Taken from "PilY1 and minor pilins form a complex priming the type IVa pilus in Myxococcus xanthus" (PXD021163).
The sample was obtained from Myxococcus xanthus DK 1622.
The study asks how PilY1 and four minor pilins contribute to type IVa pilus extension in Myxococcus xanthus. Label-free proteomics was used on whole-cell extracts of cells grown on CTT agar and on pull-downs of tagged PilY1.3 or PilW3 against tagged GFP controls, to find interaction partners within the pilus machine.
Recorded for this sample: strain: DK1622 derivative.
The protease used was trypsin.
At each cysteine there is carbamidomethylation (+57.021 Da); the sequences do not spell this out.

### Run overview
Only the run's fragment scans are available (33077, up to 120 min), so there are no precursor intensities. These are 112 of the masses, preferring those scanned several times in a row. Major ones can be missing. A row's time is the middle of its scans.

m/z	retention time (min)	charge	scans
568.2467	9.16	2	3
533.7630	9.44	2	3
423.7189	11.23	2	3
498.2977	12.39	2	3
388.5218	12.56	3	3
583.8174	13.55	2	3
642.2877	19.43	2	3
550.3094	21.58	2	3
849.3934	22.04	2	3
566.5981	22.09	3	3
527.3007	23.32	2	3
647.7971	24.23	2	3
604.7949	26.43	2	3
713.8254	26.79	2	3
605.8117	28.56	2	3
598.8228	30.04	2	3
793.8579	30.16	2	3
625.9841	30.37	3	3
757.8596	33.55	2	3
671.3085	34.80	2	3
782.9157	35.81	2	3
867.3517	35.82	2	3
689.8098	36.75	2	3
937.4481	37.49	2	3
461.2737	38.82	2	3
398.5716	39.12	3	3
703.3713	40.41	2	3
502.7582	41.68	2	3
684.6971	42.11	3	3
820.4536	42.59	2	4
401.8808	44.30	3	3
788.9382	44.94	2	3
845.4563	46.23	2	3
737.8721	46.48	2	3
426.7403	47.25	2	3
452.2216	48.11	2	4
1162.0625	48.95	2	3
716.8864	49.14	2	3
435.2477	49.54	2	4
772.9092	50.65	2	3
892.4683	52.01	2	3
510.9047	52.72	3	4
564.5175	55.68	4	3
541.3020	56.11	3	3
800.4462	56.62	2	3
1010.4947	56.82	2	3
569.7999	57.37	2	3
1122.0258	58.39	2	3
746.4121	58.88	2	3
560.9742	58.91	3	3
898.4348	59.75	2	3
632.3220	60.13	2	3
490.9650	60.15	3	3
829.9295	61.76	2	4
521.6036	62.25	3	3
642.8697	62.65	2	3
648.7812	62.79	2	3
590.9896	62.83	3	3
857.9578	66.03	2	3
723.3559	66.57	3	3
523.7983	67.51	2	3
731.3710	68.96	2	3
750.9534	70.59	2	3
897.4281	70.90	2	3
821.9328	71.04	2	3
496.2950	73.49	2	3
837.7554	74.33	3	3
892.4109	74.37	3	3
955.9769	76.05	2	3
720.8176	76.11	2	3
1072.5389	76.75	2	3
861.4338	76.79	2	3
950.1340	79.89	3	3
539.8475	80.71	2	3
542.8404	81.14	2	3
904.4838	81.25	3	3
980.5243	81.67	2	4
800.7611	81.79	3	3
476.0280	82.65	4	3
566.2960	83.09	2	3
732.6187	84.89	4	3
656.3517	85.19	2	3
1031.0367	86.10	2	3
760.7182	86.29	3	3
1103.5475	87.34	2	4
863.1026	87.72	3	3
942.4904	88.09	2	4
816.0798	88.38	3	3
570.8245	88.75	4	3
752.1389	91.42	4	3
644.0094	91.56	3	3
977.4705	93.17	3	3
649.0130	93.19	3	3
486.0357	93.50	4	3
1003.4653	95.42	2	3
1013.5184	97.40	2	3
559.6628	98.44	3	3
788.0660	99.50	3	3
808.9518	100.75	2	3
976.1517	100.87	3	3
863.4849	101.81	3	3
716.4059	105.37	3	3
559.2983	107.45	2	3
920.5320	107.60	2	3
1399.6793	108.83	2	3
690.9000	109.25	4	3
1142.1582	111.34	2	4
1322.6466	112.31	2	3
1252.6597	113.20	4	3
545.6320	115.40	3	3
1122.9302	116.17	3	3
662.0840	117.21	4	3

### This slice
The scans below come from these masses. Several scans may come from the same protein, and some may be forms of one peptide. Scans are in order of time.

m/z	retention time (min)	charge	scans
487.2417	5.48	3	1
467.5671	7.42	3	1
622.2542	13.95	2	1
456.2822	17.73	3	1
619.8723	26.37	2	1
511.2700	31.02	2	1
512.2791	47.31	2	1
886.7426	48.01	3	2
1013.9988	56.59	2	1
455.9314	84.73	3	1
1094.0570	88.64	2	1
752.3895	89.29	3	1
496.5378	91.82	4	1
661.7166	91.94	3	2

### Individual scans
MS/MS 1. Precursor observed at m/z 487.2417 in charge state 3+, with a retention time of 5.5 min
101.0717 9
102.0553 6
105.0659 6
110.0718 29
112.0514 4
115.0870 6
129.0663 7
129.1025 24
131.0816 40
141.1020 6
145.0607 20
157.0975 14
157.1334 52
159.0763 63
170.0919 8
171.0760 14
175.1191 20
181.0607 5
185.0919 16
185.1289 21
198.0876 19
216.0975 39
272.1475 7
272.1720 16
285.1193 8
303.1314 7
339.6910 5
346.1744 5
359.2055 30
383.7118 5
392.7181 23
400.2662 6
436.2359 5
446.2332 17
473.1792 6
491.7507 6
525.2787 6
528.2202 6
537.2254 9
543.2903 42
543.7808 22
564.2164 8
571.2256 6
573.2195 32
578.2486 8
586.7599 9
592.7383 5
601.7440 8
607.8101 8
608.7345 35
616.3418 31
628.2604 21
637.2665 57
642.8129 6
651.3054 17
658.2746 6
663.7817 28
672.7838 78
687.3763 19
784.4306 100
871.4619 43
Sequence: TGSGASQSPASEKPR, probability 0.95
Explained peaks: y1 +R (175.1191), y2 +P (272.1720), y3 +K (400.2662), y5 +SE (616.3418), y6 +A (687.3763), y7 +P (784.4306), y7^2+ (392.7181), y8 +S (871.4619), y8^2+ (436.2359), y10^2+ +SQ (543.7808), y12^2+ +GA (607.8101), b2 +TG (159.0763), b4 +SG (303.1314), y7-H2O^2+ (383.7118), y9-NH3^2+ (491.7507), y13-NH3^2+ (642.8129), b4-H2O (285.1193), b8-H2O (658.2746), a2 (131.0816), int SGA-H2O (198.0876), int SGA (216.0975), immonium Q (101.0717), immonium E (102.0553)

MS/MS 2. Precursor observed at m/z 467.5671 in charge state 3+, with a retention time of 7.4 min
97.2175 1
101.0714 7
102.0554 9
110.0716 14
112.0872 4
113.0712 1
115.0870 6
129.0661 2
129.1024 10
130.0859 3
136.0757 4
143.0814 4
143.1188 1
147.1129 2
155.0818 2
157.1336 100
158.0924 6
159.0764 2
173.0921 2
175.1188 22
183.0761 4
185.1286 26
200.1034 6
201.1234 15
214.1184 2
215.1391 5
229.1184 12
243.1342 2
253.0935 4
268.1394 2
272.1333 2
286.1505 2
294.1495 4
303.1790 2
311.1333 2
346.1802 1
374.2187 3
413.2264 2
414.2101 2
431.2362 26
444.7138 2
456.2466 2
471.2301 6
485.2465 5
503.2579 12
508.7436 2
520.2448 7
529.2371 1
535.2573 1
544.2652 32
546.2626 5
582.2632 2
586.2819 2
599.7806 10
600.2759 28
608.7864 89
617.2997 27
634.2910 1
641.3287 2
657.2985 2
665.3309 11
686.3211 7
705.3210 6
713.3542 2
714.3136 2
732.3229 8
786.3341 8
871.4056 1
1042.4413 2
Sequence: ALEAQRDADQQR, probability 0.99
Explained peaks: y1 +R (175.1188), y2 +Q (303.1790), y3 +Q (431.2362), y4 +D (546.2626), y5 +A (617.2997), y6 +D (732.3229), y7^2+ +R (444.7138), y8^2+ +Q (508.7436), y9^2+ +A (544.2652), y10^2+ +E (608.7864), y11^2+ +L (665.3309), b2 +AL (185.1286), y1-NH3 (158.0924), y2-NH3 (286.1505), y3-H2O (413.2264), y3-NH3 (414.2101), y4-NH3 (529.2371), y5-NH3 (600.2759), y6-H2O (714.3136), y7-NH3 (871.4056), y9-H2O^2+ (535.2573), y10-H2O^2+ (599.7806), a2 (157.1336), int AQ (200.1034), int LE-CO (215.1391), int LE (243.1342), int RD (272.1333), int AQRD (471.2301), int EAQR (485.2465), immonium Q (101.0714), immonium E (102.0554), immonium R-NH3 (112.0872)

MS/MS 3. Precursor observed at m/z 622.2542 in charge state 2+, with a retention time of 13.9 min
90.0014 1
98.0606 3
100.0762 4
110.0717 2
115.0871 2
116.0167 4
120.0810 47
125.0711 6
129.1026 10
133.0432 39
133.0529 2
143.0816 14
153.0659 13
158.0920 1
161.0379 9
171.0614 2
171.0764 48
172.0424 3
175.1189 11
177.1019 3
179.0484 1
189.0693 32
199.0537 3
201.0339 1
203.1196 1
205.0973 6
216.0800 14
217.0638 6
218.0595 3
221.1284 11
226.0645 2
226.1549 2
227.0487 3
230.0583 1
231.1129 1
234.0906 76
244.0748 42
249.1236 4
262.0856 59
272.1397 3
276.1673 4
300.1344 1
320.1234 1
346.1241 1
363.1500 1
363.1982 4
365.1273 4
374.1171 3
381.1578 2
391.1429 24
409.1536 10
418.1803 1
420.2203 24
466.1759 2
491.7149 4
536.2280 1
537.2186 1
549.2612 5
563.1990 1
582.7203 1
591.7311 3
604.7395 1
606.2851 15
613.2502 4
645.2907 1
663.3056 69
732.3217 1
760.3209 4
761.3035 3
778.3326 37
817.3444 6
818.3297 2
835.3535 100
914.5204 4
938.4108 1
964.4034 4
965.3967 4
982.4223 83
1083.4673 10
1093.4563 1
Sequence: CTFGDGGEGSTR, probability 0.99
Explained peaks: y1 +R (175.1189), y2 +T (276.1673), y3 +S (363.1982), y4 +G (420.2203), y5 +E (549.2612), y6 +G (606.2851), y7 +G (663.3056), y8 +D (778.3326), y9 +G (835.3535), y9^2+ (418.1803), y10 +F (982.4223), y10^2+ (491.7149), y11 +T (1083.4673), b2 +CT (262.0856), b3 +F (409.1536), b4 +G (466.1759), y1-NH3 (158.0920), y7-H2O (645.2907), y8-H2O (760.3209), y8-NH3 (761.3035), y9-H2O (817.3444), y9-NH3 (818.3297), y10-H2O (964.4034), y10-NH3 (965.3967), b2-H2O (244.0748), b3-H2O (391.1429), a1 (133.0432), a2 (234.0906), a3 (381.1578), p-H2O^2+ (613.2502), int FG-CO (177.1019), int FG (205.0973), int TF-CO (221.1284), int TF-H2O (231.1129), int TF (249.1236), int FGD (320.1234), immonium F (120.0810)

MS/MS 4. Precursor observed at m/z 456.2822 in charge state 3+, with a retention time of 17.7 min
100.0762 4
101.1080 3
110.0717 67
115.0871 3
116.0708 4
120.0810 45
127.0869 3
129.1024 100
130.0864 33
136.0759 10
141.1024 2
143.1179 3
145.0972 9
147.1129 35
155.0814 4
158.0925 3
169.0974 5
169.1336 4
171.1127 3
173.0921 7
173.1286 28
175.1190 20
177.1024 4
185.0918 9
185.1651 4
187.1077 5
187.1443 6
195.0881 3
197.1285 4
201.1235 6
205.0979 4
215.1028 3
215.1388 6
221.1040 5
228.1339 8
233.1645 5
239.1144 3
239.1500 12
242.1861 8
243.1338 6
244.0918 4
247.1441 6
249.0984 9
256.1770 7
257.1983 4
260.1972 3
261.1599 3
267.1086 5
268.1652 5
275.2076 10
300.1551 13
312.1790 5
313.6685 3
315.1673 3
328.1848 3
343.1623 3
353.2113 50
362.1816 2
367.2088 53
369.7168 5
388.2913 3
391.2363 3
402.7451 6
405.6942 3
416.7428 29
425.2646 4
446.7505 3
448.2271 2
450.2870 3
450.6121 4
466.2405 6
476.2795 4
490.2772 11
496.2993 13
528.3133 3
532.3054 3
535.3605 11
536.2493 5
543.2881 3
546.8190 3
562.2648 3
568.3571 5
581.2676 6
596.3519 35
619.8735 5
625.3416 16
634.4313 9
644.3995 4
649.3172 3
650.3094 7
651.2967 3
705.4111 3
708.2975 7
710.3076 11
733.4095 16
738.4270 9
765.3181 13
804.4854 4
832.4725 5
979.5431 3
Sequence: VRPVSGHVFLKK, probability 0.99
Explained peaks: y1 +K (147.1129), y2 +K (275.2076), y3 +L (388.2913), y4 +F (535.3605), y5 +V (634.4313), b2 +VR (256.1770), b6 (596.3519), b7 +H (733.4095), b7^2+ (367.2088), b8 +V (832.4725), b8^2+ (416.7428), b9 +F (979.5431), b9^2+ (490.2772), b10^2+ +L (546.8190), y1-H2O (129.1024), y1-NH3 (130.0864), y2-H2O (257.1983), b2-NH3 (239.1500), b2-NH3^2+ (120.0810), b5-H2O^2+ (261.1599), a6 (568.3571), a7 (705.4111), a8 (804.4854), int VS-H2O (169.0974), int PV-CO (169.1336), int VS (187.1077), int GH (195.0881), int PV (197.1285), int LK (242.1861), int VF (247.1441), immonium K (101.1080), immonium H (110.0717)

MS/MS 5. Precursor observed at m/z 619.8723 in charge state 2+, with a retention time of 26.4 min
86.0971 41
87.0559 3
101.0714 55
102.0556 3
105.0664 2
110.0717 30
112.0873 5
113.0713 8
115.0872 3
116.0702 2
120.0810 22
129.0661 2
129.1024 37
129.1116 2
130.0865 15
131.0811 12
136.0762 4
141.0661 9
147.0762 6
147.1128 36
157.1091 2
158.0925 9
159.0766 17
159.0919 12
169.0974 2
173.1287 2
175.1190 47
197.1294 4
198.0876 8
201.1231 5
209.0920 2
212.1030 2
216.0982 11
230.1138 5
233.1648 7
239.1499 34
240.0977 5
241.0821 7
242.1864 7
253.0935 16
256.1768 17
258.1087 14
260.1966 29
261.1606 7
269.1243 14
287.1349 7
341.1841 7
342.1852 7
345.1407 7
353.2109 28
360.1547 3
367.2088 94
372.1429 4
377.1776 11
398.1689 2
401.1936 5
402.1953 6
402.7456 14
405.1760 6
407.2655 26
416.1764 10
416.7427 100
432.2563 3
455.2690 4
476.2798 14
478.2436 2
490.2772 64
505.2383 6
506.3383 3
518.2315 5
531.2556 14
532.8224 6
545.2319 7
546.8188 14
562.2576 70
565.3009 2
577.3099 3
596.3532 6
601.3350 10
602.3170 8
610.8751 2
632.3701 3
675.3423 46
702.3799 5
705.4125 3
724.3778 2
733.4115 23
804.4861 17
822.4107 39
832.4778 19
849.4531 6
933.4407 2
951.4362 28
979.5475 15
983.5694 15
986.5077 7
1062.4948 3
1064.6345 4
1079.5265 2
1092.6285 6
Compared with scan 4, this peptide measures about 128.09 Da lighter. Recurring here: scan 4's b7, b7^2+, b8, b8^2+, b9, b9^2+, b10^2+ and y1. Shifted by that mass: that scan's y3 to 260.1966 (y2 here), y4 to 407.2655 (y3 here), y5 to 506.3383 (y4 here).
Sequence: VRPVSGHVFLK, probability 0.99
Explained peaks: y1 +K (147.1128), y2 +L (260.1966), y3 +F (407.2655), y4 +V (506.3383), y9 (983.5694), b2 +VR (256.1768), b6 (596.3532), b7 +H (733.4115), b7^2+ (367.2088), b8 +V (832.4778), b8^2+ (416.7427), b9 +F (979.5475), b9^2+ (490.2772), b10 +L (1092.6285), b10^2+ (546.8188), y1-H2O (129.1024), y1-NH3 (130.0865), y2-H2O (242.1864), b2-NH3 (239.1499), b5-H2O^2+ (261.1606), a7 (705.4125), a8 (804.4861), a10 (1064.6345), int PV (197.1294), int PVSG (341.1841), int PVSGH (478.2436), int PVSGHV (577.3099), immonium L/I (86.0971), immonium H (110.0717), immonium R-NH3 (112.0873), immonium F (120.0810)
Apparently also in the isolation window: ASQEFLGQSDR (2+), giving b2 (159.0766), y1 (175.1190), b3 (287.1349), y3 (377.1776), b4 (416.1764), y4 (505.2383), y5 (562.2576), y6 (675.3423), y7 (822.4107)

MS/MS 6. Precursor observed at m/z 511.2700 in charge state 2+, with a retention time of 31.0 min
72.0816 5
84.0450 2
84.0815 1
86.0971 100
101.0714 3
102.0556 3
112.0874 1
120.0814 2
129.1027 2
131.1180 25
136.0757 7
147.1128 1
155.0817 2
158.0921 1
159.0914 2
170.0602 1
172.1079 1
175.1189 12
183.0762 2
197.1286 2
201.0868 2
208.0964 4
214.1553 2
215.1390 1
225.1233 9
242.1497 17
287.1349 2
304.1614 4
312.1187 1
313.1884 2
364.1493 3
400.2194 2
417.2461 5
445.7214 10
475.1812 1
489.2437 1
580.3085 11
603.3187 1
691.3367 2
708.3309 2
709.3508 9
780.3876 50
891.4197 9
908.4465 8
Sequence: IQAEYLER, probability 0.99
Explained peaks: y1 +R (175.1189), y2 +E (304.1614), y3 +L (417.2461), y4 +Y (580.3085), y5 +E (709.3508), y6 +A (780.3876), y7 +Q (908.4465), b2 +IQ (242.1497), b3 +A (313.1884), y1-NH3 (158.0921), y2-NH3 (287.1349), y3-NH3 (400.2194), y5-H2O (691.3367), y7-NH3 (891.4197), y7-H2O^2+ (445.7214), b2-NH3 (225.1233), a2 (214.1553), int AE-H2O (183.0762), int AE (201.0868), int AEY (364.1493), immonium E-H2O (84.0450), immonium L/I (86.0971), immonium Q (101.0714), immonium E (102.0556), immonium R-NH3 (112.0874), immonium Y (136.0757)

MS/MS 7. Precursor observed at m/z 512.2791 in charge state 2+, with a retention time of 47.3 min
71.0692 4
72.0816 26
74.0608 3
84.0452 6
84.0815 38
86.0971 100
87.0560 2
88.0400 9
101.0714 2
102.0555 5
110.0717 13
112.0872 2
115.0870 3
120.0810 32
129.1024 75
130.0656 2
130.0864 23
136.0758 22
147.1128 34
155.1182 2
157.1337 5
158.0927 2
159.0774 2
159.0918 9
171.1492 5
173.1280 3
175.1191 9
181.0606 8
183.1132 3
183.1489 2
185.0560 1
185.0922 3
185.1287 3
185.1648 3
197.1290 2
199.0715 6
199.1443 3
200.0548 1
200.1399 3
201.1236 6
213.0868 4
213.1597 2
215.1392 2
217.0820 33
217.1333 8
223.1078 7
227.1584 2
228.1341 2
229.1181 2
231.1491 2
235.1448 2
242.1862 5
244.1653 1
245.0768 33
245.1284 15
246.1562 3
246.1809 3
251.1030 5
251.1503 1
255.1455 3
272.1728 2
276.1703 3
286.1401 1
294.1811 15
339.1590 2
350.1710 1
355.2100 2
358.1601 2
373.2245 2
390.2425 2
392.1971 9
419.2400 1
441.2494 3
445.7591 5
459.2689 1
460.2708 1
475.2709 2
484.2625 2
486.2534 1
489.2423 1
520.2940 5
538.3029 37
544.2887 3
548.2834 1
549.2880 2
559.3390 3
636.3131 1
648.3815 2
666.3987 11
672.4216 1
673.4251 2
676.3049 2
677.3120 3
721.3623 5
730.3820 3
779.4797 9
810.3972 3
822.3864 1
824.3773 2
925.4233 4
Sequence: DELKPFFK, probability 0.99
Explained peaks: y1 +K (147.1128), y2 +F (294.1811), y3 +F (441.2494), y4 +P (538.3029), y5 +K (666.3987), y6 +L (779.4797), y6^2+ (390.2425), b2 +DE (245.0768), b3 +L (358.1601), b4 +K (486.2534), b6 +PF (730.3820), y1-H2O (129.1024), y1-NH3 (130.0864), y2-H2O (276.1703), y4-H2O (520.2940), y7-H2O^2+ (445.7591), a1 (88.0400), a2 (217.0820), int PF-CO (217.1333), int LK (242.1862), int PF (245.1284), int KPF (373.2245), int PFF (392.1971), immonium E-H2O (84.0452), immonium K-NH3 (84.0815), immonium L/I (86.0971), immonium E (102.0555), immonium F (120.0810)

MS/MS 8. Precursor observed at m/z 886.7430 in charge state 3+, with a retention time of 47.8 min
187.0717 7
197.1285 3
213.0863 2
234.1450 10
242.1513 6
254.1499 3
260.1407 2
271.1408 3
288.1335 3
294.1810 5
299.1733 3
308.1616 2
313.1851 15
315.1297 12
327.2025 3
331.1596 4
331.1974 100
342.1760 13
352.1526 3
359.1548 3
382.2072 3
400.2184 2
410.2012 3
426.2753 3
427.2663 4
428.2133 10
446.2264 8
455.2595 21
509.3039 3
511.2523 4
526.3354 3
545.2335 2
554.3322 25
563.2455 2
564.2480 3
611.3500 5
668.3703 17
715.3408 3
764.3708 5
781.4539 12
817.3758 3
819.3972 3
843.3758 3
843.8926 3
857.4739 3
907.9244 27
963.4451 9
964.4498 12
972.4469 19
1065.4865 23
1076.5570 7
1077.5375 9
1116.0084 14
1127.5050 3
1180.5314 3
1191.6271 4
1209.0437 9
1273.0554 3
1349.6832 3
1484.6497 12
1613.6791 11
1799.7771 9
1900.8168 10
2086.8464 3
Sequence: LGAGETWEGATQEERPEEEIDPSK, probability 0.90
Explained peaks: y2 +SK (234.1450), y3 +P (331.1974), y4 +D (446.2264), y14^2+ (843.8926), y16^2+ +GA (907.9244), y18^2+ +WE (1065.4865), y19^2+ +T (1116.0084), y20^2+ +E (1180.5314), y21^2+ +G (1209.0437), y23^2+ +GA (1273.0554), b3 +LGA (242.1513), b4 +G (299.1733), b5 +E (428.2133), b7 +TW (715.3408), b10 +EGA (972.4469), y3-H2O (313.1851), y17-H2O^2+ (963.4451), b5-H2O (410.2012), b6-H2O (511.2523), a5 (400.2184), int GE (187.0717), int DP (213.0863), int TW-CO (260.1407), int TW (288.1335), int GAGE (315.1297), int TQE (359.1548)

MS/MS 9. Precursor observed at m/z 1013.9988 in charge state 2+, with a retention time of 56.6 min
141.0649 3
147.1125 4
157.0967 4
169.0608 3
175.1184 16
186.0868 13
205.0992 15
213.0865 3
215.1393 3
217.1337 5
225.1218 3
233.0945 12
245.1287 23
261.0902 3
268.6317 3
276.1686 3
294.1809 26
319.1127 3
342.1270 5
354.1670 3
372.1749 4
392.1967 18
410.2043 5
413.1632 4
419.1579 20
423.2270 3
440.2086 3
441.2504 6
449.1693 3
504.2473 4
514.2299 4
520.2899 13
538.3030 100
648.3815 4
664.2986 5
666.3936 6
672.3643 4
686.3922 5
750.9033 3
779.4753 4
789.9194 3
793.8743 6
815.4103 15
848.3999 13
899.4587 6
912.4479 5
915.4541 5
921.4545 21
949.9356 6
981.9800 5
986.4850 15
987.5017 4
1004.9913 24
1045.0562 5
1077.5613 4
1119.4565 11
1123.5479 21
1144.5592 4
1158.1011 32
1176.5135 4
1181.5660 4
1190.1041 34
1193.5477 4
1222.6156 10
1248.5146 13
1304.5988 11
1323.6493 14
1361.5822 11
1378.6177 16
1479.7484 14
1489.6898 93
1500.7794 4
Relative to scan 7, the neutral mass is about 1003.44 Da heavier. Recurring here: that scan's y1, y2, y3, y4, y5 and y6. Moved by the same mass: scan 7's b2 to 1248.5146 (b11 here), b3 to 1361.5822 (b12 here), b4 to 1489.6898 (b13 here).
Sequence: ANPDEASYRDELKPFFK, probability 0.99
Explained peaks: y1 +K (147.1125), y2 +F (294.1809), y3 +F (441.2504), y4 +P (538.3030), y5 +K (666.3936), y6 +L (779.4753), y12 (1500.7794), y12^2+ (750.9033), y13^2+ +E (815.4103), y15^2+ +PD (921.4545), b2 +AN (186.0868), b10 (1119.4565), b11 +E (1248.5146), b12 +L (1361.5822), b13 +K (1489.6898), b14^2+ +P (793.8743), y2-H2O (276.1686), y4-H2O (520.2899), y15-H2O^2+ (912.4479), b2-NH3 (169.0608), p-H2O^2+ (1004.9913), int PD (213.0865), int PF-CO (217.1337), int PF (245.1287), int PDE (342.1270), int PFF (392.1967), int PDEA (413.1632)

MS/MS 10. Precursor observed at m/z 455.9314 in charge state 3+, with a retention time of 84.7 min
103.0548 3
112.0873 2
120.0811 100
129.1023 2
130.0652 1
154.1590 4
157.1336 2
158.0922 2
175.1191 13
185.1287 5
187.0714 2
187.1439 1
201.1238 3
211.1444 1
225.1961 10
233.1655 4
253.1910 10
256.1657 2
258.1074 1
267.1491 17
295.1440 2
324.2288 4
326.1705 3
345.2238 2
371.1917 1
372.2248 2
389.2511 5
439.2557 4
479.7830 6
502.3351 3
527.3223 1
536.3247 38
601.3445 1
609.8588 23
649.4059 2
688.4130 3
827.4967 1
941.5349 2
Sequence: FFLNRWITLR, probability 0.99
Explained peaks: y1 +R (175.1191), y3 +TL (389.2511), y4 +I (502.3351), y5 +W (688.4130), y7^2+ +NR (479.7830), y8^2+ +L (536.3247), y9^2+ +F (609.8588), b2 +FF (295.1440), y1-NH3 (158.0922), y3-NH3 (372.2248), y6-NH3 (827.4967), y7-NH3 (941.5349), y8-H2O^2+ (527.3223), y9-NH3^2+ (601.3445), a2 (267.1491), immonium R-NH3 (112.0873), immonium F (120.0811)

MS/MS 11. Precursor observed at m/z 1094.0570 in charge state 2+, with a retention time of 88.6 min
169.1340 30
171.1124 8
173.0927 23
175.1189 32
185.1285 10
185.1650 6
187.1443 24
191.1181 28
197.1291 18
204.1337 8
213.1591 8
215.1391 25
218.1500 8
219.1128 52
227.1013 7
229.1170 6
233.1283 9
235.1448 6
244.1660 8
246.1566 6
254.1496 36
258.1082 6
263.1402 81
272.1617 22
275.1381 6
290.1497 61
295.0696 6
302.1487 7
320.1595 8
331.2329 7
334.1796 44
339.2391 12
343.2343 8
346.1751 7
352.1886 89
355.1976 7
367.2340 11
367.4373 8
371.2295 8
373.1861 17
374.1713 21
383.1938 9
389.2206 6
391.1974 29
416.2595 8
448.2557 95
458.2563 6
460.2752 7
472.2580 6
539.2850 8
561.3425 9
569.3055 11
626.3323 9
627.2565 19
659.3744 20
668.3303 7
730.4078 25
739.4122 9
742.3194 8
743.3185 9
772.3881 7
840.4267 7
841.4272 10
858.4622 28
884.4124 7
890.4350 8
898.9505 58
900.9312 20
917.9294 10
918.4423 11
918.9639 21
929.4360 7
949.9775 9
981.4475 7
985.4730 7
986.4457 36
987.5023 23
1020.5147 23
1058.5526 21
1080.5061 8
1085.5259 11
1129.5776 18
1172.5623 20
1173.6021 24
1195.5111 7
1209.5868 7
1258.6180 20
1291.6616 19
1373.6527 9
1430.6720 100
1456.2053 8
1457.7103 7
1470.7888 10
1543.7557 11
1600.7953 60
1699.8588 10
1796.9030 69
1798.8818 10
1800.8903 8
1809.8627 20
Sequence: AFATPVGIGDEAAEQAAQELAK, probability 0.90
Explained peaks: y2 +AK (218.1500), y3 +L (331.2329), y4 +E (460.2752), y6 +AQ (659.3744), y7 +A (730.4078), y8 +Q (858.4622), y9 +E (987.5023), y10 +A (1058.5526), y11 +A (1129.5776), y12 +E (1258.6180), y13 +D (1373.6527), y14 +G (1430.6720), y15 +I (1543.7557), y15^2+ (772.3881), y16 +G (1600.7953), y17 +V (1699.8588), y18 +P (1796.9030), y18^2+ (898.9505), b2 +AF (219.1128), b3 +A (290.1497), b4 +T (391.1974), b15 (1457.7103), y8-NH3 (841.4272), y18-NH3^2+ (890.4350), b4-H2O (373.1861), b6-H2O (569.3055), b7-H2O (626.3323), b8-H2O (739.4122), a2 (191.1181), p-NH3^2+ (1085.5259), int PV-CO (169.1340), int GI (171.1124), int AT (173.0927), int LA (185.1285), int PV (197.1291), int PVG (254.1496), int EQ (258.1082), int FAT-H2O (302.1487), int FAT (320.1595), int TPVG (355.1976), int PVGI (367.2340), int PVGIGD (539.2850)

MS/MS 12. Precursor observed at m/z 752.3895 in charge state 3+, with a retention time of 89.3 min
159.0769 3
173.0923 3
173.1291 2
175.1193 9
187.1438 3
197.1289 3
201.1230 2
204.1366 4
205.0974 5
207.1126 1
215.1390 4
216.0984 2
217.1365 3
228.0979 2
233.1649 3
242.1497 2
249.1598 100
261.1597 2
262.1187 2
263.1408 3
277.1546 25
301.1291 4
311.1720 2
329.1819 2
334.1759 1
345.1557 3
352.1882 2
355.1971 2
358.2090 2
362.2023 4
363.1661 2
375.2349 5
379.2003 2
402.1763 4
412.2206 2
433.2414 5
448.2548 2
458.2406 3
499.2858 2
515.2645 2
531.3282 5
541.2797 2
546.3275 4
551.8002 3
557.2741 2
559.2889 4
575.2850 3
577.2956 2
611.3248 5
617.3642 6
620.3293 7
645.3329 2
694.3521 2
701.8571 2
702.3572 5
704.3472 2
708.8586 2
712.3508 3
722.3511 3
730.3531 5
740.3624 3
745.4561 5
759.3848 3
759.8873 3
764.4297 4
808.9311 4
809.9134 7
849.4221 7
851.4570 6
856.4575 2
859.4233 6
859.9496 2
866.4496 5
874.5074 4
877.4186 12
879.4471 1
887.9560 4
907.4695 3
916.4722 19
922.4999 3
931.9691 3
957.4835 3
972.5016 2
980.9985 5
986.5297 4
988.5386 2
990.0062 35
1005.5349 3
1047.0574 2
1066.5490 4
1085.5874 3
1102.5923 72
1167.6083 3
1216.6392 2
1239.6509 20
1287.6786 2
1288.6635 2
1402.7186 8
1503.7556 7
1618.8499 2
Sequence: YIFGGTLTYHPMETLGVSLR, probability 0.99
Explained peaks: y1 +R (175.1193), y3 +SL (375.2349), y5 +GV (531.3282), y7 +TL (745.4561), y8 +E (874.5074), y9 +M (1005.5349), y10 +P (1102.5923), y10^2+ (551.8002), y11 +H (1239.6509), y11^2+ (620.3293), y12 +Y (1402.7186), y12^2+ (701.8571), y13 +T (1503.7556), y14^2+ +L (808.9311), y16^2+ +GT (887.9560), y17^2+ +G (916.4722), y18^2+ +F (990.0062), b2 +YI (277.1546), b10^2+ (577.2956), y3-NH3 (358.2090), y11-H2O^2+ (611.3248), y16-NH3^2+ (879.4471), y17-H2O^2+ (907.4695), y18-H2O^2+ (980.9985), b17-H2O^2+ (931.9691), a2 (249.1598), int GT (159.0769), int SL-CO (173.1291), int TL-CO (187.1438), int TL-H2O (197.1289), int SL (201.1230), int FG (205.0974), int TL (215.1390), int GGT (216.0984), int IF-CO (233.1649), int IF (261.1597), int FGG (262.1187), int YH (301.1291), int GGTL (329.1819), int FGGT (363.1661), int TYH (402.1763), int LTYH (515.2645)

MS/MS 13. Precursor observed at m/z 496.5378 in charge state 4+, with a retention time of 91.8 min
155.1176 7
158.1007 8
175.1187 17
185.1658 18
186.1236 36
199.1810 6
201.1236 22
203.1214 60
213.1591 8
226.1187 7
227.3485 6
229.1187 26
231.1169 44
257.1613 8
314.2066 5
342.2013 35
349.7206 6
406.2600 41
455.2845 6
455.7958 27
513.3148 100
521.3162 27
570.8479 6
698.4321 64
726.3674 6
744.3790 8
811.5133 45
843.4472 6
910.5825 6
Sequence: LDIISSDVVMVLGKPQIR, probability 0.99
Explained peaks: y1 +R (175.1187), y4 +PQI (513.3148), y4^2+ (257.1613), y6 +GK (698.4321), y6^2+ (349.7206), y7 +L (811.5133), y7^2+ (406.2600), y8 +V (910.5825), y8^2+ (455.7958), y9^2+ +M (521.3162), y10^2+ +V (570.8479), b2 +LD (229.1187), b3 +I (342.2013), b4 +I (455.2845), b7 +SSD (744.3790), b8 +V (843.4472), b7-H2O (726.3674), a2 (201.1236), a3 (314.2066), int VL-CO (185.1658), int GK (186.1236), int VM-CO (203.1214), int VL (213.1591), int PQ (226.1187), int VM (231.1169)

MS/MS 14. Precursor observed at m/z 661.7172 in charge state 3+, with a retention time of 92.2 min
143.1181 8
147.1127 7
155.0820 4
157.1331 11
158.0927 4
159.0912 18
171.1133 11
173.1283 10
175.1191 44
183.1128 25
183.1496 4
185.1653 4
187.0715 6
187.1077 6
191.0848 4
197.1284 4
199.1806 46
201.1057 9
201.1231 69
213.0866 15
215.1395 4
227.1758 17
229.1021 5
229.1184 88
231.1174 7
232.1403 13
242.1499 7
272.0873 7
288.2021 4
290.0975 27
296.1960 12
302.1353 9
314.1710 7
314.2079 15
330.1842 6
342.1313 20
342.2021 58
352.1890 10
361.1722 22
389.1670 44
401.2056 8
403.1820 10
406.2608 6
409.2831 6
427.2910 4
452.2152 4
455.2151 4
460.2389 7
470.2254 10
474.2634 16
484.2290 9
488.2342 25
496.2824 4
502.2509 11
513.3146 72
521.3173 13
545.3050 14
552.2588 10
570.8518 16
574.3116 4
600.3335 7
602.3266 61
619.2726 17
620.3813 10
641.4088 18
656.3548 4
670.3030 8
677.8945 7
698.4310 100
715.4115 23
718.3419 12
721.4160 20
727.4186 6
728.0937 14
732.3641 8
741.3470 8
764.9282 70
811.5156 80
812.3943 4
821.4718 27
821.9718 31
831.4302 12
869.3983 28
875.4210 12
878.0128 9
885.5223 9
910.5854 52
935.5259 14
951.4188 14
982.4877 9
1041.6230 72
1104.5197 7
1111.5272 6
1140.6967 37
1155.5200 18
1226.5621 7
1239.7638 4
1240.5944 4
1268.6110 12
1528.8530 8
Same neutral mass as scan 13, at another charge and at about the same time. Recurring here: scan 13's y1, y4, y6, y7, y7^2+, y8, y9^2+ and y10^2+.
Sequence: LDIISSDVVMVLGKPQIR, probability 0.99
Explained peaks: y1 +R (175.1191), y2 +I (288.2021), y4 +PQ (513.3146), y5 +K (641.4088), y6 +G (698.4310), y7 +L (811.5156), y7^2+ (406.2608), y8 +V (910.5854), y9 +M (1041.6230), y9^2+ (521.3173), y10 +V (1140.6967), y10^2+ (570.8518), y11 +V (1239.7638), y11^2+ (620.3813), y12^2+ +D (677.8945), y13^2+ +S (721.4160), y14 +S (1528.8530), y14^2+ (764.9282), y15^2+ +I (821.4718), y16^2+ +I (878.0128), y17^2+ +D (935.5259), b2 +LD (229.1184), b3 +I (342.2021), y1-NH3 (158.0927), a2 (201.1231), a3 (314.2079), int LG-CO (143.1181), int LG (171.1133), int II-CO (199.1806), int II (227.1758), int VM (231.1174), int QI (242.1499), int SSD-H2O (272.0873), int SSD (290.0975), int SDV (302.1353), int DVV (314.1710), int VVM (330.1842), int SSDV (389.1670), int SDVV (401.2056), int ISSD (403.1820), y15^2+ isotope (821.9718)

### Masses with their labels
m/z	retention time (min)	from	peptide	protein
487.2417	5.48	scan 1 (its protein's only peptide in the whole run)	TGSGASQSPASEKPR	DUF2071 domain-containing protein (Q1D932) (rests on one peptide)
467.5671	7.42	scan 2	ALEAQRDADQQR	Uncharacterized protein (Q1D4U1)
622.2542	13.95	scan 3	CTFGDGGEGSTR	Outer membrane beta-barrel domain-containing protein (Q1D9B4)
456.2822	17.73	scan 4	VRPVSGHVFLKK	Outer membrane beta-barrel domain-containing protein (Q1D9B4)
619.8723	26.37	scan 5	VRPVSGHVFLK	Outer membrane beta-barrel domain-containing protein (Q1D9B4)
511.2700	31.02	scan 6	IQAEYLER	Uncharacterized protein (Q1D4U1)
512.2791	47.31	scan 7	DELKPFFK	Uncharacterized protein (Q1D4U1)
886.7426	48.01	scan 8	LGAGETWEGATQEERPEEEIDPSK	Uncharacterized protein (Q1D4U1)
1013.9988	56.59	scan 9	ANPDEASYRDELKPFFK	Uncharacterized protein (Q1D4U1)
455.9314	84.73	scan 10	FFLNRWITLR	Outer membrane beta-barrel domain-containing protein (Q1D9B4)
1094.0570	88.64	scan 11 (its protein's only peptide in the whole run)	AFATPVGIGDEAAEQAAQELAK	Uncharacterized protein (Q1CYQ6) (rests on one peptide)
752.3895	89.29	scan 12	YIFGGTLTYHPMETLGVSLR	Outer membrane beta-barrel domain-containing protein (Q1D9B4)
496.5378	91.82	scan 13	LDIISSDVVMVLGKPQIR	Uncharacterized protein (Q1D4U1)
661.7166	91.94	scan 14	LDIISSDVVMVLGKPQIR	Uncharacterized protein (Q1D4U1)

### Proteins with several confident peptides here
- Scans 2, 6, 7, 8, 9, 13 and 14: 6 peptides of Uncharacterized protein (MXAN_4157, Q1D4U1). These scans cover residues 54-73, 79-95, 169-186 and 302-325 of its 329 residues.
- Scans 3, 4, 5, 10 and 12: 5 peptides of Outer membrane beta-barrel domain-containing protein (MXAN_2540, Q1D9B4). These scans cover residues 47-58, 79-98, 113-124 and 209-218 of its 256 residues.